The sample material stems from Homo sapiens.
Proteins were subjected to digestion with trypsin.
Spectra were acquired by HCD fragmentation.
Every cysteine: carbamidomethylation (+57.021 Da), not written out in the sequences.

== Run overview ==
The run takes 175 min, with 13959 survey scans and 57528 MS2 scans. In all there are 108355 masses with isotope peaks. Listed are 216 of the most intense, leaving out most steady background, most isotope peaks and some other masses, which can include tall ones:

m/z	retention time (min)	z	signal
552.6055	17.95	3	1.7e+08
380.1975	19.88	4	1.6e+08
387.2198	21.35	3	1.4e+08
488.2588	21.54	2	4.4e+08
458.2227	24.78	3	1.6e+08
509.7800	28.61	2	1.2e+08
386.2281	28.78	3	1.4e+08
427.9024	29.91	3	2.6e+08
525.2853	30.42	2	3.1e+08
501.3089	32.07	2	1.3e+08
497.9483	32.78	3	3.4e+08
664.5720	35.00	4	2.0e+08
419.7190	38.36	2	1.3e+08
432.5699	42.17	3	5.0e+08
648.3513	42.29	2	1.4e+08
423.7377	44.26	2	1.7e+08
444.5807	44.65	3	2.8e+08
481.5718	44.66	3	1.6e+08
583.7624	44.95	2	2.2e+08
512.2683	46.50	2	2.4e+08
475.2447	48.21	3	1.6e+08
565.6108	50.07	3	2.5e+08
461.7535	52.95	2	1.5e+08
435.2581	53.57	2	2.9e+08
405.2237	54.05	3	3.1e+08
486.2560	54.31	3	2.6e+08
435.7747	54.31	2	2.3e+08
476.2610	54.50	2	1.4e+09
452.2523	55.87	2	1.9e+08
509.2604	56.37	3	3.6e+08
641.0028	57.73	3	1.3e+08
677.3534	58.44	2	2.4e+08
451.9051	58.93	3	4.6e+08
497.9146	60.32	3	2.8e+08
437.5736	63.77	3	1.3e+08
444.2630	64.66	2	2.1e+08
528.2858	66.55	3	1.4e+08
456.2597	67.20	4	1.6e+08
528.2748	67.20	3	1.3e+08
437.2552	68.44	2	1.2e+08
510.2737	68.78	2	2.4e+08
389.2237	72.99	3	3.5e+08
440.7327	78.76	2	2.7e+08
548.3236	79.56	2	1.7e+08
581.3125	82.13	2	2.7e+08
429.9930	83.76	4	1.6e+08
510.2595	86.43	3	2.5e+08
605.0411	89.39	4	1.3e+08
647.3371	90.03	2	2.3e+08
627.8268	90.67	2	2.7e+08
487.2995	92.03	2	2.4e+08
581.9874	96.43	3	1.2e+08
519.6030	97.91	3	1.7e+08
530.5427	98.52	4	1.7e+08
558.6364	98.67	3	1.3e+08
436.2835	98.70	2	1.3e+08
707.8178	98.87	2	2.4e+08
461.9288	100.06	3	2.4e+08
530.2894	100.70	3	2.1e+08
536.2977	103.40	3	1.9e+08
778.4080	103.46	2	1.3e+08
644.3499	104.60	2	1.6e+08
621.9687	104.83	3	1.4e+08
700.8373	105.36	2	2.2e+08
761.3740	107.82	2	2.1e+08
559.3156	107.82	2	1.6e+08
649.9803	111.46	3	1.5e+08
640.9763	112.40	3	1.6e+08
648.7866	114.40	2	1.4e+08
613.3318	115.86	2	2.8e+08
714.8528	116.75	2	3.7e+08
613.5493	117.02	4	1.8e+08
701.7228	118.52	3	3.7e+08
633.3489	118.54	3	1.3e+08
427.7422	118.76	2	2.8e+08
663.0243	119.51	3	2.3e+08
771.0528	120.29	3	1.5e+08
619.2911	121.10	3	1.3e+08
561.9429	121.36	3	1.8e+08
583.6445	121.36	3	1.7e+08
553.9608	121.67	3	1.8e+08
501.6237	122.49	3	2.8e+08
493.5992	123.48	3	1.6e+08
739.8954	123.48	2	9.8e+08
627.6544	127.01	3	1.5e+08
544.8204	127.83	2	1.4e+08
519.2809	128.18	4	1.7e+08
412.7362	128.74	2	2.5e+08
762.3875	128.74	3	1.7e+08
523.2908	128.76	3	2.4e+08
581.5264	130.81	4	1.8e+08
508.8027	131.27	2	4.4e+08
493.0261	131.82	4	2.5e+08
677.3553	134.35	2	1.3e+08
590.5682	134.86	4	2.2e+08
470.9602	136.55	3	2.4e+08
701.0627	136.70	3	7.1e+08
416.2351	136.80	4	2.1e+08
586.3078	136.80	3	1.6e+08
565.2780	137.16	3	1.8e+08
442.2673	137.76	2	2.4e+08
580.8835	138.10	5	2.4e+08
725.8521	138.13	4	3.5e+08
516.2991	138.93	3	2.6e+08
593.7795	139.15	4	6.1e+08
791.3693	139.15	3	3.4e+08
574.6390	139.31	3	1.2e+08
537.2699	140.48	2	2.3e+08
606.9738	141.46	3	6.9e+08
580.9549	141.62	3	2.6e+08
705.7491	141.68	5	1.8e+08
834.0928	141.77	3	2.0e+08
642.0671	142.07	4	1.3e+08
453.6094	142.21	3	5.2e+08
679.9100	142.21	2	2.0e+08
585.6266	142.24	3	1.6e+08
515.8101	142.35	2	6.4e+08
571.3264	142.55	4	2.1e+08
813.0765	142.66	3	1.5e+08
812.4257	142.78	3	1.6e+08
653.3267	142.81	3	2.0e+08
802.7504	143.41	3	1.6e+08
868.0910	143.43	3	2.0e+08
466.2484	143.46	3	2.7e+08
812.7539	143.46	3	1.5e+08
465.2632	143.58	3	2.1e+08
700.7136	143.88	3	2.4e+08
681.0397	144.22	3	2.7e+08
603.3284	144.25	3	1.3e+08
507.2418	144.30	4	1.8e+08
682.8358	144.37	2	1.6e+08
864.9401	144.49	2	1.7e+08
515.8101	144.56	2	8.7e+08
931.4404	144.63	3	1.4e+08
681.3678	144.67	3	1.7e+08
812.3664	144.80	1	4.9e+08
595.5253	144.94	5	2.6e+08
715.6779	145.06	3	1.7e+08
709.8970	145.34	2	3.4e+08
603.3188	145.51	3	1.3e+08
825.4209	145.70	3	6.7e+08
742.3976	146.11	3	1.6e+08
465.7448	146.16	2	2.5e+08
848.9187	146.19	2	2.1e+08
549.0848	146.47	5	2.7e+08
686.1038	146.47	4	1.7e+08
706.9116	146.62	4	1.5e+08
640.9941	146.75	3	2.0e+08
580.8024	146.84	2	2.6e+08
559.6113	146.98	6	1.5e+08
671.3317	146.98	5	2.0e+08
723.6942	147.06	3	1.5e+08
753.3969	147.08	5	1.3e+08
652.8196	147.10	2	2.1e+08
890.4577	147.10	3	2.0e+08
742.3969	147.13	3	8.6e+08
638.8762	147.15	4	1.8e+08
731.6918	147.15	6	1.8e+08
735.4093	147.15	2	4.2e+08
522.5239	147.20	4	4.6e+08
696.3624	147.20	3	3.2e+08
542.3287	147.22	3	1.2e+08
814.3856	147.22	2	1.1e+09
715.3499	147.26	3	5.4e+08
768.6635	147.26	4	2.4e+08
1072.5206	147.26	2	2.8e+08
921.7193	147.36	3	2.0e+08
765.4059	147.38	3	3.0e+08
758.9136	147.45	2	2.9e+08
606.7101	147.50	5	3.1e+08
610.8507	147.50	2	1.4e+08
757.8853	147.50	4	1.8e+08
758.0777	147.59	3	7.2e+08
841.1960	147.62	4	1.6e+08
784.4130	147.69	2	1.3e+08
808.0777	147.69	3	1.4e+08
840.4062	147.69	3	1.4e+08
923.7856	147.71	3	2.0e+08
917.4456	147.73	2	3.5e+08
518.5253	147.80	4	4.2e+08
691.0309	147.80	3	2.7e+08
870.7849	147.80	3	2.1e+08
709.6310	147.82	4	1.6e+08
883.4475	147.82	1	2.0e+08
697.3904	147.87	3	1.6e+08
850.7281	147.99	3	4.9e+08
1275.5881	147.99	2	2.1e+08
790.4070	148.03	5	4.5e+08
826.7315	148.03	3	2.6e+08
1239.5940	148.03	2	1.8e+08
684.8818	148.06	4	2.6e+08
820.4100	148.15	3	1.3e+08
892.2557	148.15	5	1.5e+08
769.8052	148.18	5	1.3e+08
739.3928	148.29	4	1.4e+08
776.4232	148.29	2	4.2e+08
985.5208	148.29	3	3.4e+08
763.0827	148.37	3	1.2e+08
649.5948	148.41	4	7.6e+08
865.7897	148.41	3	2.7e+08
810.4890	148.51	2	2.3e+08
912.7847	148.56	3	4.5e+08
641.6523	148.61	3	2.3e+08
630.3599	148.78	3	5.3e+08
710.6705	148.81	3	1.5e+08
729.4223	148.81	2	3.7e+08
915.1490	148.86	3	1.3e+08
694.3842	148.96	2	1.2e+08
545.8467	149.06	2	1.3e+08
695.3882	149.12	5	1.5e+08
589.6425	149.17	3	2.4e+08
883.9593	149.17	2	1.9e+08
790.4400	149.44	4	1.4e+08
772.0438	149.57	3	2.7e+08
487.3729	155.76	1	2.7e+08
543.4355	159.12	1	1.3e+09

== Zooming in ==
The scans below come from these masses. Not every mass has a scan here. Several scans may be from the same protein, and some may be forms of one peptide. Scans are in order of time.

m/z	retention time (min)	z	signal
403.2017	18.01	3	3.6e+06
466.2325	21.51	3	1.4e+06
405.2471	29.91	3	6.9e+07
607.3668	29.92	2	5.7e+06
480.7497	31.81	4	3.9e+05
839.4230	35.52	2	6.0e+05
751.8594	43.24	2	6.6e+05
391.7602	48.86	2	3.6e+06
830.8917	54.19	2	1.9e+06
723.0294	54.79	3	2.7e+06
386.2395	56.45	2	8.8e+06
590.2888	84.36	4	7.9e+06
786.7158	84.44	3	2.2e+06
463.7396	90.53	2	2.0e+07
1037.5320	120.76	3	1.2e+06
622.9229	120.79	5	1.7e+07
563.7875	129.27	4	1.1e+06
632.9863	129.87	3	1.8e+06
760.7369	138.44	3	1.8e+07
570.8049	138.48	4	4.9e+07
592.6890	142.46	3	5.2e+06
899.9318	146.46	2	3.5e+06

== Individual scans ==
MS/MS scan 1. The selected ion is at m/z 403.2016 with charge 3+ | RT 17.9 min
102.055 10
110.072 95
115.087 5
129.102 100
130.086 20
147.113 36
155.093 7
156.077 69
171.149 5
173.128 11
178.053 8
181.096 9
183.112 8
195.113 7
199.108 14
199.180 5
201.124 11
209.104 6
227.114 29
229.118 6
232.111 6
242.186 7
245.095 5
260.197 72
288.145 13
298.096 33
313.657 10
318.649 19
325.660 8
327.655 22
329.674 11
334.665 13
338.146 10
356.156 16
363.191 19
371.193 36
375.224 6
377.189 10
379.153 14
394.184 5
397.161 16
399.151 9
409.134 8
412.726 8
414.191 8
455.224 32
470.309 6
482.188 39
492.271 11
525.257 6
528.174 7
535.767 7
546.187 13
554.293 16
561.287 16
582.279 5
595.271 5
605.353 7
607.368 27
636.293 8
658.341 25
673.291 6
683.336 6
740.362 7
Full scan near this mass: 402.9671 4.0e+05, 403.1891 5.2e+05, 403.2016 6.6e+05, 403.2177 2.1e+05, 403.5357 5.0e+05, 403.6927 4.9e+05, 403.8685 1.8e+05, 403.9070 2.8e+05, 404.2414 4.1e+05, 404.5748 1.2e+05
Candidate: HCVKEVVEAH, probability 99%
Source protein: Glutamine amidotransferase-like class 1 domain-containing protein 3, mitochondrial (GATD3, P0DPI2)
Fragment ions:
102.055 10 imm. E
110.072 95 imm. H
115.087 5 unassigned
129.102 100 unassigned
130.086 20 unassigned
147.113 36 unassigned
155.093 7 unassigned
156.077 69 y1
171.149 5 unassigned
173.128 11 unassigned
178.053 8 unassigned
181.096 9 unassigned
183.112 8 unassigned
195.113 7 unassigned
199.108 14 unassigned
199.180 5 unassigned
201.124 11 unassigned
209.104 6 y2-H2O
227.114 29 y2
229.118 6 unassigned
232.111 6 unassigned
242.186 7 unassigned
245.095 5 unassigned
260.197 72 unassigned
288.145 13 unassigned
298.096 33 b2
313.657 10 unassigned
318.649 19 b5-H2O++
325.660 8 unassigned
327.655 22 b5++
329.674 11 unassigned
334.665 13 unassigned
338.146 10 y3-H2O
356.156 16 y3
363.191 19 unassigned
371.193 36 unassigned
375.224 6 unassigned
377.189 10 b6++
379.153 14 b3-H2O
394.184 5 unassigned
397.161 16 b3
399.151 9 unassigned
409.134 8 unassigned
412.726 8 unassigned
414.191 8 unassigned
455.224 32 y4
470.309 6 unassigned
482.188 39 unassigned
492.271 11 unassigned
525.257 6 b4
528.174 7 unassigned
535.767 7 y9++
546.187 13 unassigned
554.293 16 y5
561.287 16 unassigned
582.279 5 unassigned
595.271 5 unassigned
605.353 7 unassigned
607.368 27 unassigned
636.293 8 b5-H2O
658.341 25 unassigned
673.291 6 unassigned
683.336 6 y6
740.362 7 unassigned

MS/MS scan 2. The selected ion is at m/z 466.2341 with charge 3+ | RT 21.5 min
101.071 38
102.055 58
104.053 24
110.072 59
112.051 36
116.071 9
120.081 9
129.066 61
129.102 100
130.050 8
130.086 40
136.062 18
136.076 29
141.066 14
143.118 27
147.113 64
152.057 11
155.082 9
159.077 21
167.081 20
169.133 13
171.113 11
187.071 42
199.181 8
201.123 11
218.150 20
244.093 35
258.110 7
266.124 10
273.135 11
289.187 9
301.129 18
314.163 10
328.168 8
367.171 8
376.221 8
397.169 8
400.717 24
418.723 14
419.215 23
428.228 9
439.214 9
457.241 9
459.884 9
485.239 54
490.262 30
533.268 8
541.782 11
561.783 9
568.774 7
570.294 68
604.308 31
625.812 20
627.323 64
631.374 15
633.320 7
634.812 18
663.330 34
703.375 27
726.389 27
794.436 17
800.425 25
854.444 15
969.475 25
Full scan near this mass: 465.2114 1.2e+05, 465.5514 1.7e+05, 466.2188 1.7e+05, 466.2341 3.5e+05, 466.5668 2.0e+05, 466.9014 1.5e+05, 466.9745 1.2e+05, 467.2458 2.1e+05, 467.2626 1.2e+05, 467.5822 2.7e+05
Candidate: AGEGLDQVHNSAAK, probability 90%
Source protein: Carotenoid-cleaving dioxygenase, mitochondrial (BCO2, Q9BYV7)
Fragment ions:
101.071 38 a2
102.055 58 imm. E
104.053 24 unassigned
110.072 59 imm. H
112.051 36 unassigned
116.071 9 unassigned
120.081 9 unassigned
129.066 61 b2
129.102 100 y1-H2O
130.050 8 unassigned
130.086 40 y1-NH3
136.062 18 unassigned
136.076 29 unassigned
141.066 14 int SA-H2O
143.118 27 int GL-CO
147.113 64 y1
152.057 11 unassigned
155.082 9 unassigned
159.077 21 int SA
167.081 20 unassigned
169.133 13 unassigned
171.113 11 int GL
187.071 42 int GE
199.181 8 unassigned
201.123 11 y2-NH3
218.150 20 y2
244.093 35 int DQ
258.110 7 b3
266.124 10 unassigned
273.135 11 unassigned
289.187 9 y3
301.129 18 unassigned
314.163 10 y6++
328.168 8 unassigned
367.171 8 unassigned
376.221 8 y4
397.169 8 unassigned
400.717 24 unassigned
418.723 14 y8-H2O++
419.215 23 y8-NH3++
428.228 9 unassigned
439.214 9 unassigned
457.241 9 unassigned
459.884 9 unassigned
485.239 54 y9++
490.262 30 y5
533.268 8 y10-NH3++
541.782 11 y10++
561.783 9 y11-NH3++
568.774 7 unassigned
570.294 68 y11++
604.308 31 unassigned
625.812 20 y12-H2O++
627.323 64 y6
631.374 15 unassigned
633.320 7 unassigned
634.812 18 y12++
663.330 34 y13++
703.375 27 unassigned
726.389 27 y7
794.436 17 unassigned
800.425 25 unassigned
854.444 15 y8
969.475 25 y9

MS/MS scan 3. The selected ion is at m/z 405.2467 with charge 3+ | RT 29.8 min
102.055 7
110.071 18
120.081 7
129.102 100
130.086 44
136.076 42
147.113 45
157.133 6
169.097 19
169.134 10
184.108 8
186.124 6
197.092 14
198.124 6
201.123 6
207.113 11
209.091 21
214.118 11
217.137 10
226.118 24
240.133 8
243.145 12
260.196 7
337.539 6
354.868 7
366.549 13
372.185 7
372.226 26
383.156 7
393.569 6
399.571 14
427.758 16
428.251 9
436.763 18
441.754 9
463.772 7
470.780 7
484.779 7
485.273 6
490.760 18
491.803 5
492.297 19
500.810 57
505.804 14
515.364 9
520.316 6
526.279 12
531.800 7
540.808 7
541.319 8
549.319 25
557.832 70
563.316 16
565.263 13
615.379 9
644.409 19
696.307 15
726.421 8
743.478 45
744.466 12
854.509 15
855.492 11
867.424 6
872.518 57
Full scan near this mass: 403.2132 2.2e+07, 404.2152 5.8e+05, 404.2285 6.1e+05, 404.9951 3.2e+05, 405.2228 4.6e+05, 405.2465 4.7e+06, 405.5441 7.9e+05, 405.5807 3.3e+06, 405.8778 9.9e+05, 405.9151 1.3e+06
Candidate: VNKEVERVLK, probability 99%
Source protein: Glutamine amidotransferase-like class 1 domain-containing protein 3, mitochondrial (GATD3, P0DPI2)
Fragment ions:
102.055 7 imm. E
110.071 18 unassigned
120.081 7 unassigned
129.102 100 y1-H2O
130.086 44 y1-NH3
136.076 42 unassigned
147.113 45 y1
157.133 6 unassigned
169.097 19 unassigned
169.134 10 unassigned
184.108 8 unassigned
186.124 6 a2
197.092 14 b2-NH3
198.124 6 unassigned
201.123 6 unassigned
207.113 11 unassigned
209.091 21 unassigned
214.118 11 b2
217.137 10 unassigned
226.118 24 unassigned
240.133 8 unassigned
243.145 12 int NK
260.196 7 y2
337.539 6 unassigned
354.868 7 unassigned
366.549 13 unassigned
372.185 7 int NKE
372.226 26 y9+++
383.156 7 unassigned
393.569 6 unassigned
399.571 14 prec-NH3+++
427.758 16 y7-H2O++
428.251 9 y7-NH3++
436.763 18 y7++
441.754 9 unassigned
463.772 7 unassigned
470.780 7 unassigned
484.779 7 unassigned
485.273 6 unassigned
490.760 18 unassigned
491.803 5 y8-H2O++
492.297 19 y8-NH3++
500.810 57 y8++
505.804 14 unassigned
515.364 9 y4
520.316 6 unassigned
526.279 12 unassigned
531.800 7 unassigned
540.808 7 unassigned
541.319 8 unassigned
549.319 25 y9-NH3++
557.832 70 y9++
563.316 16 unassigned
565.263 13 unassigned
615.379 9 unassigned
644.409 19 y5
696.307 15 unassigned
726.421 8 unassigned
743.478 45 y6
744.466 12 unassigned
854.509 15 y7-H2O
855.492 11 y7-NH3
867.424 6 unassigned
872.518 57 y7

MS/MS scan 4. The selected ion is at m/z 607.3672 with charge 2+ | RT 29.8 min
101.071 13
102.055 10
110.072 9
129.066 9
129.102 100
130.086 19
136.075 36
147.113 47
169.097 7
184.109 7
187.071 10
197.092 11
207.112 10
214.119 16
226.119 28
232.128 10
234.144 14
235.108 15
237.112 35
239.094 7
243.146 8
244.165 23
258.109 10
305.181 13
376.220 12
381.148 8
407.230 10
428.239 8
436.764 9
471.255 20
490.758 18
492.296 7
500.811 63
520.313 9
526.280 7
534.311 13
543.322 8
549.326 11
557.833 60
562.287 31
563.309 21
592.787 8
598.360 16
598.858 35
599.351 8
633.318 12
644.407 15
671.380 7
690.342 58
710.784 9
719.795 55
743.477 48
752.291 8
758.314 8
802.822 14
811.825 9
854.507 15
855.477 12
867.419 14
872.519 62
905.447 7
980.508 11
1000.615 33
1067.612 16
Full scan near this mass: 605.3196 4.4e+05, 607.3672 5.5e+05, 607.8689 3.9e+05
The same neutral mass as scan 3, in a different charge state and at about the same time. Shared peaks include that scan's b2, y1, y5, y6, y7, y7++, y8++ and y9++.
Candidate: VNKEVERVLK, probability 99%
Source protein: Glutamine amidotransferase-like class 1 domain-containing protein 3, mitochondrial (GATD3, P0DPI2)
Fragment ions:
101.071 13 unassigned
102.055 10 imm. E
110.072 9 unassigned
129.066 9 unassigned
129.102 100 y1-H2O
130.086 19 y1-NH3
136.075 36 unassigned
147.113 47 y1
169.097 7 unassigned
184.109 7 unassigned
187.071 10 unassigned
197.092 11 b2-NH3
207.112 10 unassigned
214.119 16 b2
226.119 28 unassigned
232.128 10 unassigned
234.144 14 unassigned
235.108 15 unassigned
237.112 35 unassigned
239.094 7 unassigned
243.146 8 int NK
244.165 23 unassigned
258.109 10 unassigned
305.181 13 unassigned
376.220 12 unassigned
381.148 8 unassigned
407.230 10 unassigned
428.239 8 b7++
436.764 9 y7++
471.255 20 b4
490.758 18 unassigned
492.296 7 y8-NH3++
500.811 63 y8++
520.313 9 unassigned
526.280 7 unassigned
534.311 13 b9++
543.322 8 unassigned
549.326 11 unassigned
557.833 60 y9++
562.287 31 unassigned
563.309 21 unassigned
592.787 8 unassigned
598.360 16 prec-H2O++
598.858 35 prec-NH3++
599.351 8 unassigned
633.318 12 unassigned
644.407 15 y5
671.380 7 unassigned
690.342 58 unassigned
710.784 9 unassigned
719.795 55 unassigned
743.477 48 y6
752.291 8 unassigned
758.314 8 unassigned
802.822 14 unassigned
811.825 9 unassigned
854.507 15 y7-H2O
855.477 12 b7
867.419 14 unassigned
872.519 62 y7
905.447 7 unassigned
980.508 11 unassigned
1000.615 33 y8
1067.612 16 b9

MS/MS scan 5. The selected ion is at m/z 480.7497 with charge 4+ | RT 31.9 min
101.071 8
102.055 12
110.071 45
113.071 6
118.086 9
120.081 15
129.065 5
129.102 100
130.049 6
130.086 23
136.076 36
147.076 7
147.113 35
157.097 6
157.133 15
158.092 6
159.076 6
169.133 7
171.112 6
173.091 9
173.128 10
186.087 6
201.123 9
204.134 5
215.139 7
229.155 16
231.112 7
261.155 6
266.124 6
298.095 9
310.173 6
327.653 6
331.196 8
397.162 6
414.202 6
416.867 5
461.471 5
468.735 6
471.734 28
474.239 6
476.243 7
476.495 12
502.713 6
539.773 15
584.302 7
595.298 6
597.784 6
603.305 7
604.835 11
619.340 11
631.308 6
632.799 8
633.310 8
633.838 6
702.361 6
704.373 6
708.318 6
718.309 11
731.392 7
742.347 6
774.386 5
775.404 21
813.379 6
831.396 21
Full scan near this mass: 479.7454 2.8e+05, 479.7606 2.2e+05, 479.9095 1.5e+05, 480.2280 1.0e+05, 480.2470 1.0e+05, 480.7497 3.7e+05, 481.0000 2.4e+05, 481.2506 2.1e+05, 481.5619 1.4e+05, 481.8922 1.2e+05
Relative to scan 1, this peptide measures about 712.39 Da heavier. The peaks in common include scan 1's b2, b3 and b5++.
Candidate: HCVKEVVEAHVDQKNK, probability 90%
Source protein: Glutamine amidotransferase-like class 1 domain-containing protein 3, mitochondrial (GATD3, P0DPI2)
Fragment ions:
101.071 8 imm. Q
102.055 12 imm. E
110.071 45 imm. H
113.071 6 unassigned
118.086 9 unassigned
120.081 15 unassigned
129.065 5 unassigned
129.102 100 y1-H2O
130.049 6 unassigned
130.086 23 y1-NH3
136.076 36 unassigned
147.076 7 unassigned
147.113 35 y1
157.097 6 unassigned
157.133 15 unassigned
158.092 6 unassigned
159.076 6 unassigned
169.133 7 unassigned
171.112 6 unassigned
173.091 9 unassigned
173.128 10 unassigned
186.087 6 unassigned
201.123 9 unassigned
204.134 5 unassigned
215.139 7 unassigned
229.155 16 unassigned
231.112 7 unassigned
261.155 6 y2
266.124 6 unassigned
298.095 9 b2
310.173 6 unassigned
327.653 6 b5++
331.196 8 unassigned
397.162 6 b3
414.202 6 unassigned
416.867 5 unassigned
461.471 5 unassigned
468.735 6 unassigned
471.734 28 unassigned
474.239 6 unassigned
476.243 7 prec-H2O++++
476.495 12 prec-NH3++++
502.713 6 unassigned
539.773 15 unassigned
584.302 7 y10++
595.298 6 b10++
597.784 6 unassigned
603.305 7 unassigned
604.835 11 unassigned
619.340 11 unassigned
631.308 6 unassigned
632.799 8 unassigned
633.310 8 unassigned
633.838 6 y11++
702.361 6 unassigned
704.373 6 unassigned
708.318 6 unassigned
718.309 11 unassigned
731.392 7 y6
742.347 6 unassigned
774.386 5 unassigned
775.404 21 unassigned
813.379 6 unassigned
831.396 21 unassigned

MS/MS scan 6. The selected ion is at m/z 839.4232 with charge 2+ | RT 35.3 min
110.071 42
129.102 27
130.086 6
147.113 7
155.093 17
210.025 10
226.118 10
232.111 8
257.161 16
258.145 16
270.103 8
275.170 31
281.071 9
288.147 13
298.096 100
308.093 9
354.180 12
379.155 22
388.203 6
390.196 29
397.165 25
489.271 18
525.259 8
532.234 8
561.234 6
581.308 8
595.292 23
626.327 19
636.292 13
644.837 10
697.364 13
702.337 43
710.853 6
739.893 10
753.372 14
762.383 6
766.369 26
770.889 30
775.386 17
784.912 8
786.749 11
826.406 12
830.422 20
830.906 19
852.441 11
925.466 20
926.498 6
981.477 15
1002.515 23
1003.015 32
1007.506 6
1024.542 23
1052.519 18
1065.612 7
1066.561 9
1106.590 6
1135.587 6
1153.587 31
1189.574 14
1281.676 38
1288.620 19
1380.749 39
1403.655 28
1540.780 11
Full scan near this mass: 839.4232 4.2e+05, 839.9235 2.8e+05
Against scan 5, the neutral mass is about 242.14 Da lighter. The peaks in common include that scan's b2, b3, b10++ and y1.
Candidate: HCVKEVVEAHVDQK, probability 99%
Source protein: Glutamine amidotransferase-like class 1 domain-containing protein 3, mitochondrial (GATD3, P0DPI2)
Fragment ions:
110.071 42 imm. H
129.102 27 y1-H2O
130.086 6 y1-NH3
147.113 7 y1
155.093 17 unassigned
210.025 10 unassigned
226.118 10 unassigned
232.111 8 unassigned
257.161 16 y2-H2O
258.145 16 y2-NH3
270.103 8 a2
275.170 31 y2
281.071 9 unassigned
288.147 13 unassigned
298.096 100 b2
308.093 9 unassigned
354.180 12 unassigned
379.155 22 b3-H2O
388.203 6 int CVK
390.196 29 y3
397.165 25 b3
489.271 18 y4
525.259 8 b4
532.234 8 unassigned
561.234 6 unassigned
581.308 8 unassigned
595.292 23 b10++
626.327 19 y5
636.292 13 b5-H2O
644.837 10 unassigned
697.364 13 y6
702.337 43 b12++
710.853 6 unassigned
739.893 10 unassigned
753.372 14 b6
762.383 6 y13-NH3++
766.369 26 b13++
770.889 30 y13++
775.386 17 unassigned
784.912 8 unassigned
786.749 11 unassigned
826.406 12 y7
830.422 20 prec-H2O++
830.906 19 prec-NH3++
852.441 11 b7
925.466 20 y8
926.498 6 unassigned
981.477 15 b8
1002.515 23 unassigned
1003.015 32 unassigned
1007.506 6 y9-NH3
1024.542 23 y9
1052.519 18 b9
1065.612 7 unassigned
1066.561 9 unassigned
1106.590 6 unassigned
1135.587 6 y10-H2O
1153.587 31 y10
1189.574 14 b10
1281.676 38 y11
1288.620 19 unassigned
1380.749 39 y12
1403.655 28 b12
1540.780 11 y13

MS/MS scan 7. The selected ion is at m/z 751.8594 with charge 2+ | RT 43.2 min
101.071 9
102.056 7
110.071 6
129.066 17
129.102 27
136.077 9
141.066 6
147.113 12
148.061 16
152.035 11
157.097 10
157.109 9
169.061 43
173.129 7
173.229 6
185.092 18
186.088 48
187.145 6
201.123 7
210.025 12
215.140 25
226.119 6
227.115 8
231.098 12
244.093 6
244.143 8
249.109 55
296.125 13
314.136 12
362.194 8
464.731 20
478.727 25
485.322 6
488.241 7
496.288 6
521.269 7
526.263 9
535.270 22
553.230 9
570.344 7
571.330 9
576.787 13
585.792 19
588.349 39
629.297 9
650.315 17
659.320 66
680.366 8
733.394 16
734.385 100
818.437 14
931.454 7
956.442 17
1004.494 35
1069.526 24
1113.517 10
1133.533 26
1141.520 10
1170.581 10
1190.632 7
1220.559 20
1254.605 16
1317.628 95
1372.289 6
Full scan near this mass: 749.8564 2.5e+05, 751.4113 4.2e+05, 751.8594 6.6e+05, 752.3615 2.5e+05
Candidate: GQPSEGESRNVLTE, probability 99%
Source protein: Glutamine amidotransferase-like class 1 domain-containing protein 3, mitochondrial (GATD3, P0DPI2)
Fragment ions:
101.071 9 imm. Q
102.056 7 imm. E
110.071 6 unassigned
129.066 17 unassigned
129.102 27 unassigned
136.077 9 unassigned
141.066 6 unassigned
147.113 12 unassigned
148.061 16 y1
152.035 11 unassigned
157.097 10 int PS-CO
157.109 9 unassigned
169.061 43 b2-NH3
173.129 7 unassigned
173.229 6 unassigned
185.092 18 int PS
186.088 48 b2
187.145 6 int LT-CO
201.123 7 unassigned
210.025 12 unassigned
215.140 25 int LT
226.119 6 int QP
227.115 8 unassigned
231.098 12 y2-H2O
244.093 6 unassigned
244.143 8 int SR
249.109 55 y2
296.125 13 int PSE-H2O
314.136 12 int PSE
362.194 8 y3
464.731 20 unassigned
478.727 25 unassigned
485.322 6 unassigned
488.241 7 unassigned
496.288 6 unassigned
521.269 7 unassigned
526.263 9 unassigned
535.270 22 unassigned
553.230 9 unassigned
570.344 7 unassigned
571.330 9 unassigned
576.787 13 unassigned
585.792 19 unassigned
588.349 39 unassigned
629.297 9 unassigned
650.315 17 y12-H2O++
659.320 66 y12++
680.366 8 unassigned
733.394 16 unassigned
734.385 100 unassigned
818.437 14 y7
931.454 7 unassigned
956.442 17 unassigned
1004.494 35 y9
1069.526 24 unassigned
1113.517 10 unassigned
1133.533 26 y10
1141.520 10 b11
1170.581 10 unassigned
1190.632 7 unassigned
1220.559 20 y11
1254.605 16 b12
1317.628 95 y12
1372.289 6 unassigned

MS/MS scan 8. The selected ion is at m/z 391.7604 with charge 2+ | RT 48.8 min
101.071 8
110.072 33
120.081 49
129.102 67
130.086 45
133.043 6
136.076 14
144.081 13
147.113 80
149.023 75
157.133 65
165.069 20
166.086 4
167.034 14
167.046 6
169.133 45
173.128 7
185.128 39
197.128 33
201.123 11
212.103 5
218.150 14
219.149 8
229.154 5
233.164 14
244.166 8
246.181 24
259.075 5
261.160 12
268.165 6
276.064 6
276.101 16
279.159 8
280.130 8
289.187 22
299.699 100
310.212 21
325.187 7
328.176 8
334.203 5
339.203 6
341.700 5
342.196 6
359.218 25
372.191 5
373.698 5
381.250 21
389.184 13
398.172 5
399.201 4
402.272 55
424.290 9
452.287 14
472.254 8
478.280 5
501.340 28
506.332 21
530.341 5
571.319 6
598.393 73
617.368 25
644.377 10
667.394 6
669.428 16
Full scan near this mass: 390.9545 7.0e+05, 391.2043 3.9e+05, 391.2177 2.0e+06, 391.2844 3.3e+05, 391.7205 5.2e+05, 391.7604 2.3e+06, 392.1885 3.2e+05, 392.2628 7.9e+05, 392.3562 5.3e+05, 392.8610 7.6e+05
Candidate: IAPVLAAK, probability 99%
Source protein: Glutamine amidotransferase-like class 1 domain-containing protein 3, mitochondrial (GATD3, P0DPI2)
Fragment ions:
101.071 8 unassigned
110.072 33 unassigned
120.081 49 unassigned
129.102 67 y1-H2O
130.086 45 y1-NH3
133.043 6 unassigned
136.076 14 unassigned
144.081 13 unassigned
147.113 80 y1
149.023 75 unassigned
157.133 65 a2
165.069 20 unassigned
166.086 4 unassigned
167.034 14 unassigned
167.046 6 unassigned
169.133 45 int PV-CO
173.128 7 unassigned
185.128 39 b2
197.128 33 int PV
201.123 11 y2-NH3
212.103 5 unassigned
218.150 14 y2
219.149 8 unassigned
229.154 5 unassigned
233.164 14 unassigned
244.166 8 unassigned
246.181 24 unassigned
259.075 5 unassigned
261.160 12 unassigned
268.165 6 int APV
276.064 6 unassigned
276.101 16 unassigned
279.159 8 unassigned
280.130 8 unassigned
289.187 22 y3
299.699 100 y6++
310.212 21 int PVL
325.187 7 unassigned
328.176 8 unassigned
334.203 5 unassigned
339.203 6 unassigned
341.700 5 unassigned
342.196 6 unassigned
359.218 25 unassigned
372.191 5 unassigned
373.698 5 unassigned
381.250 21 b4
389.184 13 unassigned
398.172 5 unassigned
399.201 4 unassigned
402.272 55 y4
424.290 9 unassigned
452.287 14 int PVLAA
472.254 8 unassigned
478.280 5 unassigned
501.340 28 y5
506.332 21 unassigned
530.341 5 unassigned
571.319 6 unassigned
598.393 73 y6
617.368 25 unassigned
644.377 10 unassigned
667.394 6 unassigned
669.428 16 y7

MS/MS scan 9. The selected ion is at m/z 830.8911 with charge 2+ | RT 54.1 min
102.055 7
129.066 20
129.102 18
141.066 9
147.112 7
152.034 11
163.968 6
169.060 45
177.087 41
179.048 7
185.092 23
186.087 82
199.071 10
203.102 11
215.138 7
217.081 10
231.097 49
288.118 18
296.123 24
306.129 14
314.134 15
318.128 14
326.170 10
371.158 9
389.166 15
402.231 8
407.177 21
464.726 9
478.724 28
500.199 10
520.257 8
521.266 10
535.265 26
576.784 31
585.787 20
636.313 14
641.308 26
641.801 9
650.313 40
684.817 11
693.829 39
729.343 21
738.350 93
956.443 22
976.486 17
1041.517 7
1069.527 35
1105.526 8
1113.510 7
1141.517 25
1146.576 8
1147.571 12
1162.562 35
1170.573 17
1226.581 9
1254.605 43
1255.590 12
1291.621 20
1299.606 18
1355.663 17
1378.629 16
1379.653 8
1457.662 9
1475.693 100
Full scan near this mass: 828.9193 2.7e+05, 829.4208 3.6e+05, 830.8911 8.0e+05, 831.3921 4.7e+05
Compared with scan 7, this peptide measures about 158.06 Da heavier. Shared peaks include scan 7's b2, b11 and b12. Moved by the same mass: that scan's y1 to 306.13 (y3 here), y2 to 407.18 (y4 here), y3 to 520.26 (y5 here), y9 to 1162.56 (y11 here), y10 to 1291.62 (y12 here).
Candidate: GQPSEGESRNVLTESA, probability 99%
Source protein: Glutamine amidotransferase-like class 1 domain-containing protein 3, mitochondrial (GATD3, P0DPI2)
Fragment ions:
102.055 7 imm. E
129.066 20 unassigned
129.102 18 unassigned
141.066 9 unassigned
147.112 7 unassigned
152.034 11 unassigned
163.968 6 unassigned
169.060 45 b2-NH3
177.087 41 y2
179.048 7 unassigned
185.092 23 int PS
186.087 82 b2
199.071 10 int SE-H2O
203.102 11 int TE-CO
215.138 7 int LT
217.081 10 int SE
231.097 49 int TE
288.118 18 y3-H2O
296.123 24 int PSE-H2O
306.129 14 y3
314.134 15 int PSE
318.128 14 int TES
326.170 10 unassigned
371.158 9 int PSEG
389.166 15 y4-H2O
402.231 8 unassigned
407.177 21 y4
464.726 9 unassigned
478.724 28 unassigned
500.199 10 int PSEGE
520.257 8 y5
521.266 10 unassigned
535.265 26 unassigned
576.784 31 unassigned
585.787 20 unassigned
636.313 14 unassigned
641.308 26 unassigned
641.801 9 unassigned
650.313 40 unassigned
684.817 11 unassigned
693.829 39 unassigned
729.343 21 y14-H2O++
738.350 93 y14++
956.443 22 unassigned
976.486 17 unassigned
1041.517 7 unassigned
1069.527 35 unassigned
1105.526 8 unassigned
1113.510 7 unassigned
1141.517 25 b11
1146.576 8 unassigned
1147.571 12 unassigned
1162.562 35 y11
1170.573 17 unassigned
1226.581 9 unassigned
1254.605 43 b12
1255.590 12 unassigned
1291.621 20 y12
1299.606 18 unassigned
1355.663 17 b13
1378.629 16 y13
1379.653 8 unassigned
1457.662 9 y14-H2O
1475.693 100 y14

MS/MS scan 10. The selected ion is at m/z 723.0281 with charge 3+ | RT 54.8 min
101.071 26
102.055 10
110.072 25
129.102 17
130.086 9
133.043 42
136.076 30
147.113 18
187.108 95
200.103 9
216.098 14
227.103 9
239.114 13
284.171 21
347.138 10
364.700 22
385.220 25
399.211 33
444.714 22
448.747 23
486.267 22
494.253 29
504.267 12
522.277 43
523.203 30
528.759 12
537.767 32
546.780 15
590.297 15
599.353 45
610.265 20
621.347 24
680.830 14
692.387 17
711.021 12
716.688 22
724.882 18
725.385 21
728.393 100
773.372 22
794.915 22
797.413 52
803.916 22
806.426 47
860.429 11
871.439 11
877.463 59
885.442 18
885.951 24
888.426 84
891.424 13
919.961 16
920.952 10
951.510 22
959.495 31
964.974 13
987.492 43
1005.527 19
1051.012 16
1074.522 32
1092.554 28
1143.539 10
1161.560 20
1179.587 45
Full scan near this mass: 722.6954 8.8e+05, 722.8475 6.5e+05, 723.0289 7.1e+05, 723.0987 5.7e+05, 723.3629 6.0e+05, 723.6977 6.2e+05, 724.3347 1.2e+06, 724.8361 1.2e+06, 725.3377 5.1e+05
Candidate: RVTELECVSSQANAVHTHK isolated at M+1, probability 90%
Source protein: Homer protein homolog 1 (HOMER1, Q86YM7)
Fragment ions:
101.071 26 imm. Q
102.055 10 imm. E
110.072 25 imm. H
129.102 17 y1-H2O
130.086 9 y1-NH3
133.043 42 imm. C(cam)
136.076 30 unassigned
147.113 18 y1
187.108 95 int VS
200.103 9 int QA
216.098 14 int SQ
227.103 9 unassigned
239.114 13 int HT
284.171 21 y2
347.138 10 int CVS
364.700 22 b6++
385.220 25 y3
399.211 33 unassigned
444.714 22 b7++
448.747 23 unassigned
486.267 22 b4
494.253 29 b8++
504.267 12 y4-H2O
522.277 43 y4
523.203 30 unassigned
528.759 12 b9-H2O++
537.767 32 b9++
546.780 15 y10++
590.297 15 y11++
599.353 45 b5
610.265 20 unassigned
621.347 24 y5
680.830 14 b12++
692.387 17 y6
711.021 12 unassigned
716.688 22 prec-H2O+++
724.882 18 unassigned
725.385 21 unassigned
728.393 100 b6
773.372 22 b14++
794.915 22 unassigned
797.413 52 unassigned
803.916 22 unassigned
806.426 47 y7
860.429 11 a7
871.439 11 unassigned
877.463 59 y8
885.442 18 unassigned
885.951 24 unassigned
888.426 84 b7
891.424 13 unassigned
919.961 16 unassigned
920.952 10 unassigned
951.510 22 unassigned
959.495 31 a8
964.974 13 unassigned
987.492 43 b8
1005.527 19 y9
1051.012 16 unassigned
1074.522 32 b9
1092.554 28 y10
1143.539 10 b10-H2O
1161.560 20 b10
1179.587 45 y11

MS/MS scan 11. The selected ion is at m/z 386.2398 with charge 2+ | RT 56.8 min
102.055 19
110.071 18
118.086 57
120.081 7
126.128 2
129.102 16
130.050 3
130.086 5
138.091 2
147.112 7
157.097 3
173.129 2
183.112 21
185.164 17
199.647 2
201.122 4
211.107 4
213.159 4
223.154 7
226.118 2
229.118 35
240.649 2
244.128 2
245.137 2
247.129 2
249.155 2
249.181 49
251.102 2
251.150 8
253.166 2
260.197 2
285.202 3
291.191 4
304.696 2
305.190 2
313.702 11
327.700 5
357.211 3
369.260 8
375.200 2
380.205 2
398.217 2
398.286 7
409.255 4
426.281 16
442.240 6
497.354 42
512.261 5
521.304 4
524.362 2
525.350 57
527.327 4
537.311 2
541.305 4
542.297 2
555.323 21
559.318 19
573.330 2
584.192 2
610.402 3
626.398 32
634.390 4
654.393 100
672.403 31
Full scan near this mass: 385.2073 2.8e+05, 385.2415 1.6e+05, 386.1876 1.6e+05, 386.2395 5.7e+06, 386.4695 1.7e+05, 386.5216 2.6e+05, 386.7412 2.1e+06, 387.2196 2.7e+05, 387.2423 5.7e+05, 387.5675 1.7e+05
Candidate: VLRGVEV, probability 99%
Source protein: Glutamine amidotransferase-like class 1 domain-containing protein 3, mitochondrial (GATD3, P0DPI2)
Fragment ions:
102.055 19 imm. E
110.071 18 unassigned
118.086 57 y1
120.081 7 unassigned
126.128 2 unassigned
129.102 16 int GV-CO
130.050 3 unassigned
130.086 5 unassigned
138.091 2 unassigned
147.112 7 unassigned
157.097 3 int GV
173.129 2 unassigned
183.112 21 unassigned
185.164 17 a2
199.647 2 unassigned
201.122 4 unassigned
211.107 4 unassigned
213.159 4 b2
223.154 7 unassigned
226.118 2 unassigned
229.118 35 y2-H2O
240.649 2 unassigned
244.128 2 unassigned
245.137 2 unassigned
247.129 2 y2
249.155 2 unassigned
249.181 49 unassigned
251.102 2 unassigned
251.150 8 unassigned
253.166 2 unassigned
260.197 2 unassigned
285.202 3 unassigned
291.191 4 unassigned
304.696 2 unassigned
305.190 2 unassigned
313.702 11 unassigned
327.700 5 b6++
357.211 3 unassigned
369.260 8 b3
375.200 2 unassigned
380.205 2 unassigned
398.217 2 unassigned
398.286 7 a4
409.255 4 b4-NH3
426.281 16 b4
442.240 6 int RGVE
497.354 42 a5
512.261 5 unassigned
521.304 4 unassigned
524.362 2 unassigned
525.350 57 b5
527.327 4 unassigned
537.311 2 unassigned
541.305 4 y5-H2O
542.297 2 y5-NH3
555.323 21 unassigned
559.318 19 y5
573.330 2 unassigned
584.192 2 unassigned
610.402 3 unassigned
626.398 32 a6
634.390 4 unassigned
654.393 100 b6
672.403 31 y6

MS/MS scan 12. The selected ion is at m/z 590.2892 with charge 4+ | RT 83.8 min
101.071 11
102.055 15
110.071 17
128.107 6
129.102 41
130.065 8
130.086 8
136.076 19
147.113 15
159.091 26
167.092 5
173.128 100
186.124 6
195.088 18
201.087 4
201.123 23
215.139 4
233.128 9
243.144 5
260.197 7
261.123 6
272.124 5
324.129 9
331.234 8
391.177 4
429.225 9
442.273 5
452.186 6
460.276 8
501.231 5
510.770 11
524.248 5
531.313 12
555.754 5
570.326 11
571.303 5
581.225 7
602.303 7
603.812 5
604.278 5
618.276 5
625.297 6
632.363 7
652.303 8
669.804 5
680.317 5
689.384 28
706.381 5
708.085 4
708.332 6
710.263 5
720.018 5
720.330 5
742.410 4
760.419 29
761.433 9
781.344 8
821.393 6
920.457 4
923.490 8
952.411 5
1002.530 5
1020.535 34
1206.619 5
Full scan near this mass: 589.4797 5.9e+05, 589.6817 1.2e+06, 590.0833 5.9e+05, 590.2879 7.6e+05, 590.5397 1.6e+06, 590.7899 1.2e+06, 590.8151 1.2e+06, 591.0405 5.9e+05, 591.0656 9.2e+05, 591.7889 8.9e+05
Candidate: TVGHEQEEGGKWPYAGTAEAIK, probability 99%
Source protein: Glutamine amidotransferase-like class 1 domain-containing protein 3, mitochondrial (GATD3, P0DPI2)
Fragment ions:
101.071 11 imm. Q
102.055 15 imm. E
110.071 17 imm. H
128.107 6 unassigned
129.102 41 y1-H2O
130.065 8 unassigned
130.086 8 y1-NH3
136.076 19 imm. Y
147.113 15 y1
159.091 26 imm. W
167.092 5 int GH-CO
173.128 100 a2
186.124 6 int GK
195.088 18 int GH
201.087 4 int AE
201.123 23 b2
215.139 4 unassigned
233.128 9 int PY-CO
243.144 5 int GGK
260.197 7 y2
261.123 6 int PY
272.124 5 int AEA
324.129 9 int GHE
331.234 8 y3
391.177 4 b7++
429.225 9 int GGKW
442.273 5 y4-H2O
452.186 6 int GHEQ
460.276 8 y4
501.231 5 unassigned
510.770 11 y10++
524.248 5 b5
531.313 12 y5
555.754 5 unassigned
570.326 11 unassigned
571.303 5 unassigned
581.225 7 unassigned
602.303 7 unassigned
603.812 5 y11++
604.278 5 unassigned
618.276 5 unassigned
625.297 6 unassigned
632.363 7 y6
652.303 8 b6
669.804 5 b12++
680.317 5 unassigned
689.384 28 y7
706.381 5 unassigned
708.085 4 unassigned
708.332 6 unassigned
710.263 5 unassigned
720.018 5 y20+++
720.330 5 unassigned
742.410 4 y8-H2O
760.419 29 y8
761.433 9 unassigned
781.344 8 b7
821.393 6 unassigned
920.457 4 unassigned
923.490 8 y9
952.411 5 unassigned
1002.530 5 y10-H2O
1020.535 34 y10
1206.619 5 y11

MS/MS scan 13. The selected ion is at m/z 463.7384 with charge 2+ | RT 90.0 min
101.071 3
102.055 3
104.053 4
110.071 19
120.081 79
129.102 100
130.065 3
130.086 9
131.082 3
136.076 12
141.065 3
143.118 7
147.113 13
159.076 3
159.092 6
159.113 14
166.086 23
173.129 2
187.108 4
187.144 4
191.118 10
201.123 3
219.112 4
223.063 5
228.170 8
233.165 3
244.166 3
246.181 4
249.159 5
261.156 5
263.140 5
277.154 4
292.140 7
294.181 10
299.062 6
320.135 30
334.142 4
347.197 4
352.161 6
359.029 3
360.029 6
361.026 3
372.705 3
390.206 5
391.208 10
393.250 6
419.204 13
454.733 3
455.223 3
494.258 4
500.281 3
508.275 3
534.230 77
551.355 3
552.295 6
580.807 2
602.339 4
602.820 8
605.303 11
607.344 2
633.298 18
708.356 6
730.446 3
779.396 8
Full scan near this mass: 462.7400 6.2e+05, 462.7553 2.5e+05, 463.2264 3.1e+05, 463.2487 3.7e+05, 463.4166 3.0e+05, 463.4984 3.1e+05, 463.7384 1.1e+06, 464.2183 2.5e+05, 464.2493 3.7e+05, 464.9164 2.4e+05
Candidate: ISM(ox)ADVKF, probability 55%; or FADVFAEK, probability 20%
Different peptides fit this precursor.
Source protein: Scaffold protein ILK (ILK, Q13418), if the peptide is right
Fragment ions under the best match:
101.071 3 unassigned
102.055 3 unassigned
104.053 4 imm. M
110.071 19 unassigned
120.081 79 imm. F
129.102 100 unassigned
130.065 3 unassigned
130.086 9 unassigned
131.082 3 unassigned
136.076 12 unassigned
141.065 3 unassigned
143.118 7 unassigned
147.113 13 unassigned
159.076 3 unassigned
159.092 6 unassigned
159.113 14 unassigned
166.086 23 y1
173.129 2 a2
187.108 4 unassigned
187.144 4 unassigned
191.118 10 unassigned
201.123 3 b2
219.112 4 unassigned
223.063 5 unassigned
228.170 8 unassigned
233.165 3 unassigned
244.166 3 unassigned
246.181 4 unassigned
249.159 5 unassigned
261.156 5 unassigned
263.140 5 unassigned
277.154 4 y2-NH3
292.140 7 unassigned
294.181 10 y2
299.062 6 unassigned
320.135 30 unassigned
334.142 4 unassigned
347.197 4 unassigned
352.161 6 unassigned
359.029 3 unassigned
360.029 6 unassigned
361.026 3 unassigned
372.705 3 unassigned
390.206 5 unassigned
391.208 10 unassigned
393.250 6 y3
419.204 13 b4
454.733 3 prec-H2O++
455.223 3 prec-NH3++
494.258 4 unassigned
500.281 3 unassigned
508.275 3 y4
534.230 77 b5
551.355 3 unassigned
552.295 6 unassigned
580.807 2 unassigned
602.339 4 unassigned
602.820 8 unassigned
605.303 11 unassigned
607.344 2 unassigned
633.298 18 b6
708.356 6 unassigned
730.446 3 unassigned
779.396 8 unassigned

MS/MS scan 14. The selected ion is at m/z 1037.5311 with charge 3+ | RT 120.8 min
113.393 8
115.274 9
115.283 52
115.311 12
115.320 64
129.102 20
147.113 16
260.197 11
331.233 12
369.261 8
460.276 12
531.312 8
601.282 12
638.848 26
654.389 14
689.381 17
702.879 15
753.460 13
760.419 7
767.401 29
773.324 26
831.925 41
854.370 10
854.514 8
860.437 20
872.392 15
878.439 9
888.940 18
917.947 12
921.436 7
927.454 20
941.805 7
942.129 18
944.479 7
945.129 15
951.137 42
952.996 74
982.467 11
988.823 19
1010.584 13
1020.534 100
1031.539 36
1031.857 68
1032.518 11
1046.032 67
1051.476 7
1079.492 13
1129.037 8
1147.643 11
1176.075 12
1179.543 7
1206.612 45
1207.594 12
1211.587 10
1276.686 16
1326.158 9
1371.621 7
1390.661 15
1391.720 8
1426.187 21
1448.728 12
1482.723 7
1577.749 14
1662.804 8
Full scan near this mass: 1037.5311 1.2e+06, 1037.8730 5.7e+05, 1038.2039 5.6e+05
Relative to scan 12, the neutral mass is about 752.44 Da heavier. Shared peaks include scan 12's y2, y3, y4, y5, y7, y8, y10 and y11. Shifted by that mass, divided by the ion's charge: that scan's b5 to 1276.69 (b12 here), b7++ to 767.40 (b14++ here), b12++ to 1046.03 (b19++ here).
Candidate: VLRGVEVTVGHEQEEGGKWPYAGTAEAIK, probability 99%
Source protein: Glutamine amidotransferase-like class 1 domain-containing protein 3, mitochondrial (GATD3, P0DPI2)
Fragment ions:
113.393 8 unassigned
115.274 9 unassigned
115.283 52 unassigned
115.311 12 unassigned
115.320 64 unassigned
129.102 20 y1-H2O
147.113 16 y1
260.197 11 y2
331.233 12 y3
369.261 8 b3
460.276 12 y4
531.312 8 y5
601.282 12 unassigned
638.848 26 b12++
654.389 14 b6
689.381 17 y7
702.879 15 b13++
753.460 13 b7
760.419 7 y8
767.401 29 b14++
773.324 26 unassigned
831.925 41 b15++
854.370 10 unassigned
854.514 8 b8
860.437 20 b16++
872.392 15 unassigned
878.439 9 unassigned
888.940 18 b17++
917.947 12 y17++
921.436 7 unassigned
927.454 20 unassigned
941.805 7 unassigned
942.129 18 unassigned
944.479 7 b18-NH3++
945.129 15 unassigned
951.137 42 unassigned
952.996 74 b18++
982.467 11 y18++
988.823 19 unassigned
1010.584 13 b10
1020.534 100 y10
1031.539 36 prec-H2O+++
1031.857 68 prec-NH3+++
1032.518 11 unassigned
1046.032 67 b19++
1051.476 7 unassigned
1079.492 13 unassigned
1129.037 8 y21++
1147.643 11 b11
1176.075 12 b21++
1179.543 7 unassigned
1206.612 45 y11
1207.594 12 unassigned
1211.587 10 b22++
1276.686 16 b12
1326.158 9 b25++
1371.621 7 unassigned
1390.661 15 b26++
1391.720 8 y13
1426.187 21 b27++
1448.728 12 y14
1482.723 7 b28++
1577.749 14 unassigned
1662.804 8 unassigned

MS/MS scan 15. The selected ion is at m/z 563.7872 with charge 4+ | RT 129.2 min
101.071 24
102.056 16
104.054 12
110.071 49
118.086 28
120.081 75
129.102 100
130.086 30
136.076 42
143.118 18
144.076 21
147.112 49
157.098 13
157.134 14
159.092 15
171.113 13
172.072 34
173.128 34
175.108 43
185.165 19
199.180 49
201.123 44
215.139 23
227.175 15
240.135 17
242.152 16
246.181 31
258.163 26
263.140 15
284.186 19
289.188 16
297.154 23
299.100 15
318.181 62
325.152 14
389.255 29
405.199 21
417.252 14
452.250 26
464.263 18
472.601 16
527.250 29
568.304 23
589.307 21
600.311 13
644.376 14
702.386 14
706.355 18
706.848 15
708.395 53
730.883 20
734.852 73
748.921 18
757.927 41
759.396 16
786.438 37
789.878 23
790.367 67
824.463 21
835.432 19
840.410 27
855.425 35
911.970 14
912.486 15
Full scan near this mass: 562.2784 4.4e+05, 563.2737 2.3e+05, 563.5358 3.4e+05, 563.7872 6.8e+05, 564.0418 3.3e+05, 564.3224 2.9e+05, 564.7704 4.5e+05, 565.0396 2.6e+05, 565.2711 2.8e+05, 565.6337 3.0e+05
Candidate: NGGSLLIQGPDHCSLLHYAAK isolated at M+1, probability 98%
Source protein: Diacylglycerol kinase iota (DGKI, O75912)
Fragment ions:
101.071 24 imm. Q
102.056 16 unassigned
104.054 12 unassigned
110.071 49 imm. H
118.086 28 unassigned
120.081 75 unassigned
129.102 100 y1-H2O
130.086 30 y1-NH3
136.076 42 imm. Y
143.118 18 unassigned
144.076 21 a2
147.112 49 y1
157.098 13 unassigned
157.134 14 unassigned
159.092 15 unassigned
171.113 13 unassigned
172.072 34 b2
173.128 34 unassigned
175.108 43 unassigned
185.165 19 unassigned
199.180 49 unassigned
201.123 44 y2-NH3
215.139 23 unassigned
227.175 15 unassigned
240.135 17 unassigned
242.152 16 unassigned
246.181 31 unassigned
258.163 26 unassigned
263.140 15 unassigned
284.186 19 unassigned
289.188 16 y3
297.154 23 unassigned
299.100 15 b4-NH3
318.181 62 unassigned
325.152 14 unassigned
389.255 29 unassigned
405.199 21 unassigned
417.252 14 unassigned
452.250 26 y4
464.263 18 unassigned
472.601 16 unassigned
527.250 29 unassigned
568.304 23 unassigned
589.307 21 y5
600.311 13 y10++
644.376 14 unassigned
702.386 14 y6
706.355 18 y12++
706.848 15 unassigned
708.395 53 unassigned
730.883 20 unassigned
734.852 73 y13++
748.921 18 unassigned
757.927 41 unassigned
759.396 16 unassigned
786.438 37 unassigned
789.878 23 y14-H2O++
790.367 67 y14-NH3++
824.463 21 unassigned
835.432 19 unassigned
840.410 27 unassigned
855.425 35 y15++
911.970 14 y16++
912.486 15 unassigned

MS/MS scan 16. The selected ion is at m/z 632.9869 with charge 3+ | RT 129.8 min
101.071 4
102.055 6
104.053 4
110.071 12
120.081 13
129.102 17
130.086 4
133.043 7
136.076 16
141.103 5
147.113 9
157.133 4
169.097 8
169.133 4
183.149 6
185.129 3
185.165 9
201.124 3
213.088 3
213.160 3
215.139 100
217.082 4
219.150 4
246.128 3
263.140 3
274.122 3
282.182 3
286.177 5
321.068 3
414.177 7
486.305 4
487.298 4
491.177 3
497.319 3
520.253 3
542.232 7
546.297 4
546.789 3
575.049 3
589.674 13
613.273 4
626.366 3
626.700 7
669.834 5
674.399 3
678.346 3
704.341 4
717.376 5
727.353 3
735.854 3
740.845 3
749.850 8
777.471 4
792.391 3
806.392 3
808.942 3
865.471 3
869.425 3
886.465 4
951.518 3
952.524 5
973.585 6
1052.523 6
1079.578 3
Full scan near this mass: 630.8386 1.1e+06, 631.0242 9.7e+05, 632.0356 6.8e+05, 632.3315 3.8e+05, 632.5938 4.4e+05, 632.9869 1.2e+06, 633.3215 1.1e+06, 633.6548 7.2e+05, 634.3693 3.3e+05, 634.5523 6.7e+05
Candidate: EFHQAGKPIGLCCIAPV, probability 85%
Source protein: Glutamine amidotransferase-like class 1 domain-containing protein 3, mitochondrial (GATD3, P0DPI2)
Fragment ions:
101.071 4 imm. Q
102.055 6 a1
104.053 4 unassigned
110.071 12 imm. H
120.081 13 imm. F
129.102 17 unassigned
130.086 4 unassigned
133.043 7 imm. C(cam)
136.076 16 unassigned
141.103 5 int AP-CO
147.113 9 unassigned
157.133 4 int IA-CO
169.097 8 int AP
169.133 4 unassigned
183.149 6 unassigned
185.129 3 int IA
185.165 9 unassigned
201.124 3 unassigned
213.088 3 unassigned
213.160 3 unassigned
215.139 100 y2
217.082 4 unassigned
219.150 4 unassigned
246.128 3 int LC-CO
263.140 3 unassigned
274.122 3 int LC
282.182 3 int IAP
286.177 5 y3
321.068 3 int CC
414.177 7 b3
486.305 4 unassigned
487.298 4 unassigned
491.177 3 int GLCC
497.319 3 unassigned
520.253 3 unassigned
542.232 7 b4
546.297 4 unassigned
546.789 3 unassigned
575.049 3 unassigned
589.674 13 unassigned
613.273 4 b5
626.366 3 unassigned
626.700 7 unassigned
669.834 5 b12++
674.399 3 unassigned
678.346 3 unassigned
704.341 4 unassigned
717.376 5 unassigned
727.353 3 unassigned
735.854 3 unassigned
740.845 3 b13-H2O++
749.850 8 b13++
777.471 4 unassigned
792.391 3 unassigned
806.392 3 b14++
808.942 3 unassigned
865.471 3 unassigned
869.425 3 unassigned
886.465 4 unassigned
951.518 3 unassigned
952.524 5 unassigned
973.585 6 unassigned
1052.523 6 unassigned
1079.578 3 unassigned

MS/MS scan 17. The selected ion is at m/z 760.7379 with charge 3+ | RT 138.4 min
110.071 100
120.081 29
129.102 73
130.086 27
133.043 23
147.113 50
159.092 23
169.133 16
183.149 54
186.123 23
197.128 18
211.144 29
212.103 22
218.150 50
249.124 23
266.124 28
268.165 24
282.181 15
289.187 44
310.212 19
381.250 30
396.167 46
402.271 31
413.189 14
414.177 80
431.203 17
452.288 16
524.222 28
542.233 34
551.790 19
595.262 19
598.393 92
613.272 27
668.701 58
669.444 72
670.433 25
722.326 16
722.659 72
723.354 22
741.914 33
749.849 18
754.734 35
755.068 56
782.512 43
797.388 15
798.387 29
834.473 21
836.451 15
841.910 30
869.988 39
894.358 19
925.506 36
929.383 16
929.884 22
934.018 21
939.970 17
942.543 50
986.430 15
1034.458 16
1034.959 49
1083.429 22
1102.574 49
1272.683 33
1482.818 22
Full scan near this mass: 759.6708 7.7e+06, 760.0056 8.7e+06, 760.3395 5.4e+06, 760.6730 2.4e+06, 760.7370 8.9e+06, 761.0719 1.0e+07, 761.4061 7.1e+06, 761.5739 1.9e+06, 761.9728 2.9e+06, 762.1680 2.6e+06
Relative to scan 16, the neutral mass is about 383.25 Da heavier. The peaks in common include that scan's b3, b4, b5 and b13++. Shifted by that mass: scan 16's y2 to 598.39 (y6 here).
Candidate: EFHQAGKPIGLCCIAPVLAAK, probability 99%
Source protein: Glutamine amidotransferase-like class 1 domain-containing protein 3, mitochondrial (GATD3, P0DPI2)
Fragment ions:
110.071 100 imm. H
120.081 29 imm. F
129.102 73 y1-H2O
130.086 27 y1-NH3
133.043 23 imm. C(cam)
147.113 50 y1
159.092 23 unassigned
169.133 16 int PV-CO
183.149 54 int PI-CO
186.123 23 int GK
197.128 18 int PV
211.144 29 int PI
212.103 22 unassigned
218.150 50 y2
249.124 23 a2
266.124 28 int HQ
268.165 24 int PIG
282.181 15 int IAP
289.187 44 y3
310.212 19 int PVL
381.250 30 int PIGL
396.167 46 b3-H2O
402.271 31 y4
413.189 14 unassigned
414.177 80 b3
431.203 17 unassigned
452.288 16 int PVLAA
524.222 28 b4-H2O
542.233 34 b4
551.790 19 y10++
595.262 19 b5-H2O
598.393 92 y6
613.272 27 b5
668.701 58 y19+++
669.444 72 unassigned
670.433 25 unassigned
722.326 16 unassigned
722.659 72 unassigned
723.354 22 unassigned
741.914 33 y14++
749.849 18 b13++
754.734 35 prec-H2O+++
755.068 56 prec-NH3+++
782.512 43 y8
797.388 15 b14-H2O++
798.387 29 b7
834.473 21 y16++
836.451 15 unassigned
841.910 30 b15++
869.988 39 y17++
894.358 19 unassigned
925.506 36 unassigned
929.383 16 unassigned
929.884 22 unassigned
934.018 21 y18++
939.970 17 b17++
942.543 50 y9
986.430 15 unassigned
1034.458 16 unassigned
1034.959 49 unassigned
1083.429 22 unassigned
1102.574 49 y10
1272.683 33 y12
1482.818 22 y14

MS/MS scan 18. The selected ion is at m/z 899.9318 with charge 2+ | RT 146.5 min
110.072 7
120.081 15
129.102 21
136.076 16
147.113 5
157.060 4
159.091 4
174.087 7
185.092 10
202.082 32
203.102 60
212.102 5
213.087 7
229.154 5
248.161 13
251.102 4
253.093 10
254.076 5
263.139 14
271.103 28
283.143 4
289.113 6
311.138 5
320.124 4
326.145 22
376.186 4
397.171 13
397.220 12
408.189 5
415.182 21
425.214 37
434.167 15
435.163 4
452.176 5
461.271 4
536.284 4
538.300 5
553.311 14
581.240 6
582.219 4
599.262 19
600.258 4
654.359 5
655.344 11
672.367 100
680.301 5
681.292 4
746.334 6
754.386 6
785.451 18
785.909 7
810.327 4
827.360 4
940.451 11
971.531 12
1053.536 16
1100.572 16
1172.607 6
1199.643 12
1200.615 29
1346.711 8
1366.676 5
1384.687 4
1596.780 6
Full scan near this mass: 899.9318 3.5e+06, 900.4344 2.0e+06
Candidate: FLLDHQGELFPSPDPS, probability 90%
Source protein: Rho GTPase-activating protein 1 (ARHGAP1, Q07960)
Fragment ions:
110.072 7 imm. H
120.081 15 imm. F
129.102 21 unassigned
136.076 16 unassigned
147.113 5 unassigned
157.060 4 unassigned
159.091 4 unassigned
174.087 7 unassigned
185.092 10 y2-H2O
202.082 32 unassigned
203.102 60 y2
212.102 5 unassigned
213.087 7 unassigned
229.154 5 unassigned
248.161 13 unassigned
251.102 4 unassigned
253.093 10 unassigned
254.076 5 unassigned
263.139 14 unassigned
271.103 28 unassigned
283.143 4 unassigned
289.113 6 unassigned
311.138 5 unassigned
320.124 4 unassigned
326.145 22 unassigned
376.186 4 unassigned
397.171 13 y4-H2O
397.220 12 unassigned
408.189 5 unassigned
415.182 21 y4
425.214 37 unassigned
434.167 15 unassigned
435.163 4 unassigned
452.176 5 unassigned
461.271 4 unassigned
536.284 4 unassigned
538.300 5 unassigned
553.311 14 unassigned
581.240 6 unassigned
582.219 4 unassigned
599.262 19 y6
600.258 4 unassigned
654.359 5 unassigned
655.344 11 unassigned
672.367 100 unassigned
680.301 5 unassigned
681.292 4 unassigned
746.334 6 y7
754.386 6 b6
785.451 18 unassigned
785.909 7 unassigned
810.327 4 unassigned
827.360 4 unassigned
940.451 11 b8
971.531 12 unassigned
1053.536 16 b9
1100.572 16 unassigned
1172.607 6 unassigned
1199.643 12 unassigned
1200.615 29 unassigned
1346.711 8 unassigned
1366.676 5 b12-H2O
1384.687 4 b12
1596.780 6 b14

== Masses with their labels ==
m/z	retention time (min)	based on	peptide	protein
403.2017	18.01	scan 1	HCVKEVVEAH	GATD3
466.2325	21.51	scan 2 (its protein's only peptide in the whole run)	AGEGLDQVHNSAAK	BCO2 (rests on one peptide)
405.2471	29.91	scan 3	VNKEVERVLK	GATD3
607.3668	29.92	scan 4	VNKEVERVLK	GATD3
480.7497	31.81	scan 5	HCVKEVVEAHVDQKNK	GATD3
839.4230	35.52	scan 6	HCVKEVVEAHVDQK	GATD3
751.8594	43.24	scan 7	GQPSEGESRNVLTE	GATD3
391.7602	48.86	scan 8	IAPVLAAK	GATD3
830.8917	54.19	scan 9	GQPSEGESRNVLTESA	GATD3
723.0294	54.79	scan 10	RVTELECVSSQANAVHTHK isolated at M+1	HOMER1
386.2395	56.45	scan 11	VLRGVEV	GATD3
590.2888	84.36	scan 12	TVGHEQEEGGKWPYAGTAEAIK	GATD3
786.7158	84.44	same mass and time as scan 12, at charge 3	TVGHEQEEGGKWPYAGTAEAIK	GATD3
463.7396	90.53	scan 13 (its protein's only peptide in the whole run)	ISM(ox)ADVKF (uncertain)	ILK, if the peptide is right (rests on one peptide)
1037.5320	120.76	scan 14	VLRGVEVTVGHEQEEGGKWPYAGTAEAIK	GATD3
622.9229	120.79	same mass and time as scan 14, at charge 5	VLRGVEVTVGHEQEEGGKWPYAGTAEAIK	GATD3
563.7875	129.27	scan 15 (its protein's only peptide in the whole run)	NGGSLLIQGPDHCSLLHYAAK isolated at M+1	DGKI (rests on one peptide)
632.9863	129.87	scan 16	EFHQAGKPIGLCCIAPV	GATD3
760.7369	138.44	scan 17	EFHQAGKPIGLCCIAPVLAAK	GATD3
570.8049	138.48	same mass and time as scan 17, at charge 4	EFHQAGKPIGLCCIAPVLAAK	GATD3
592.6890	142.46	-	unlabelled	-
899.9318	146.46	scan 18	FLLDHQGELFPSPDPS	ARHGAP1

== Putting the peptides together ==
- Scans 1, 3, 4, 5, 6, 7, 8, 9, 11, 12, 14, 16 and 17: 12 peptides of Glutamine amidotransferase-like class 1 domain-containing protein 3, mitochondrial (GATD3, P0DPI2). These scans cover residues 95-110, 155-214 and 220-235 of its 268 residues.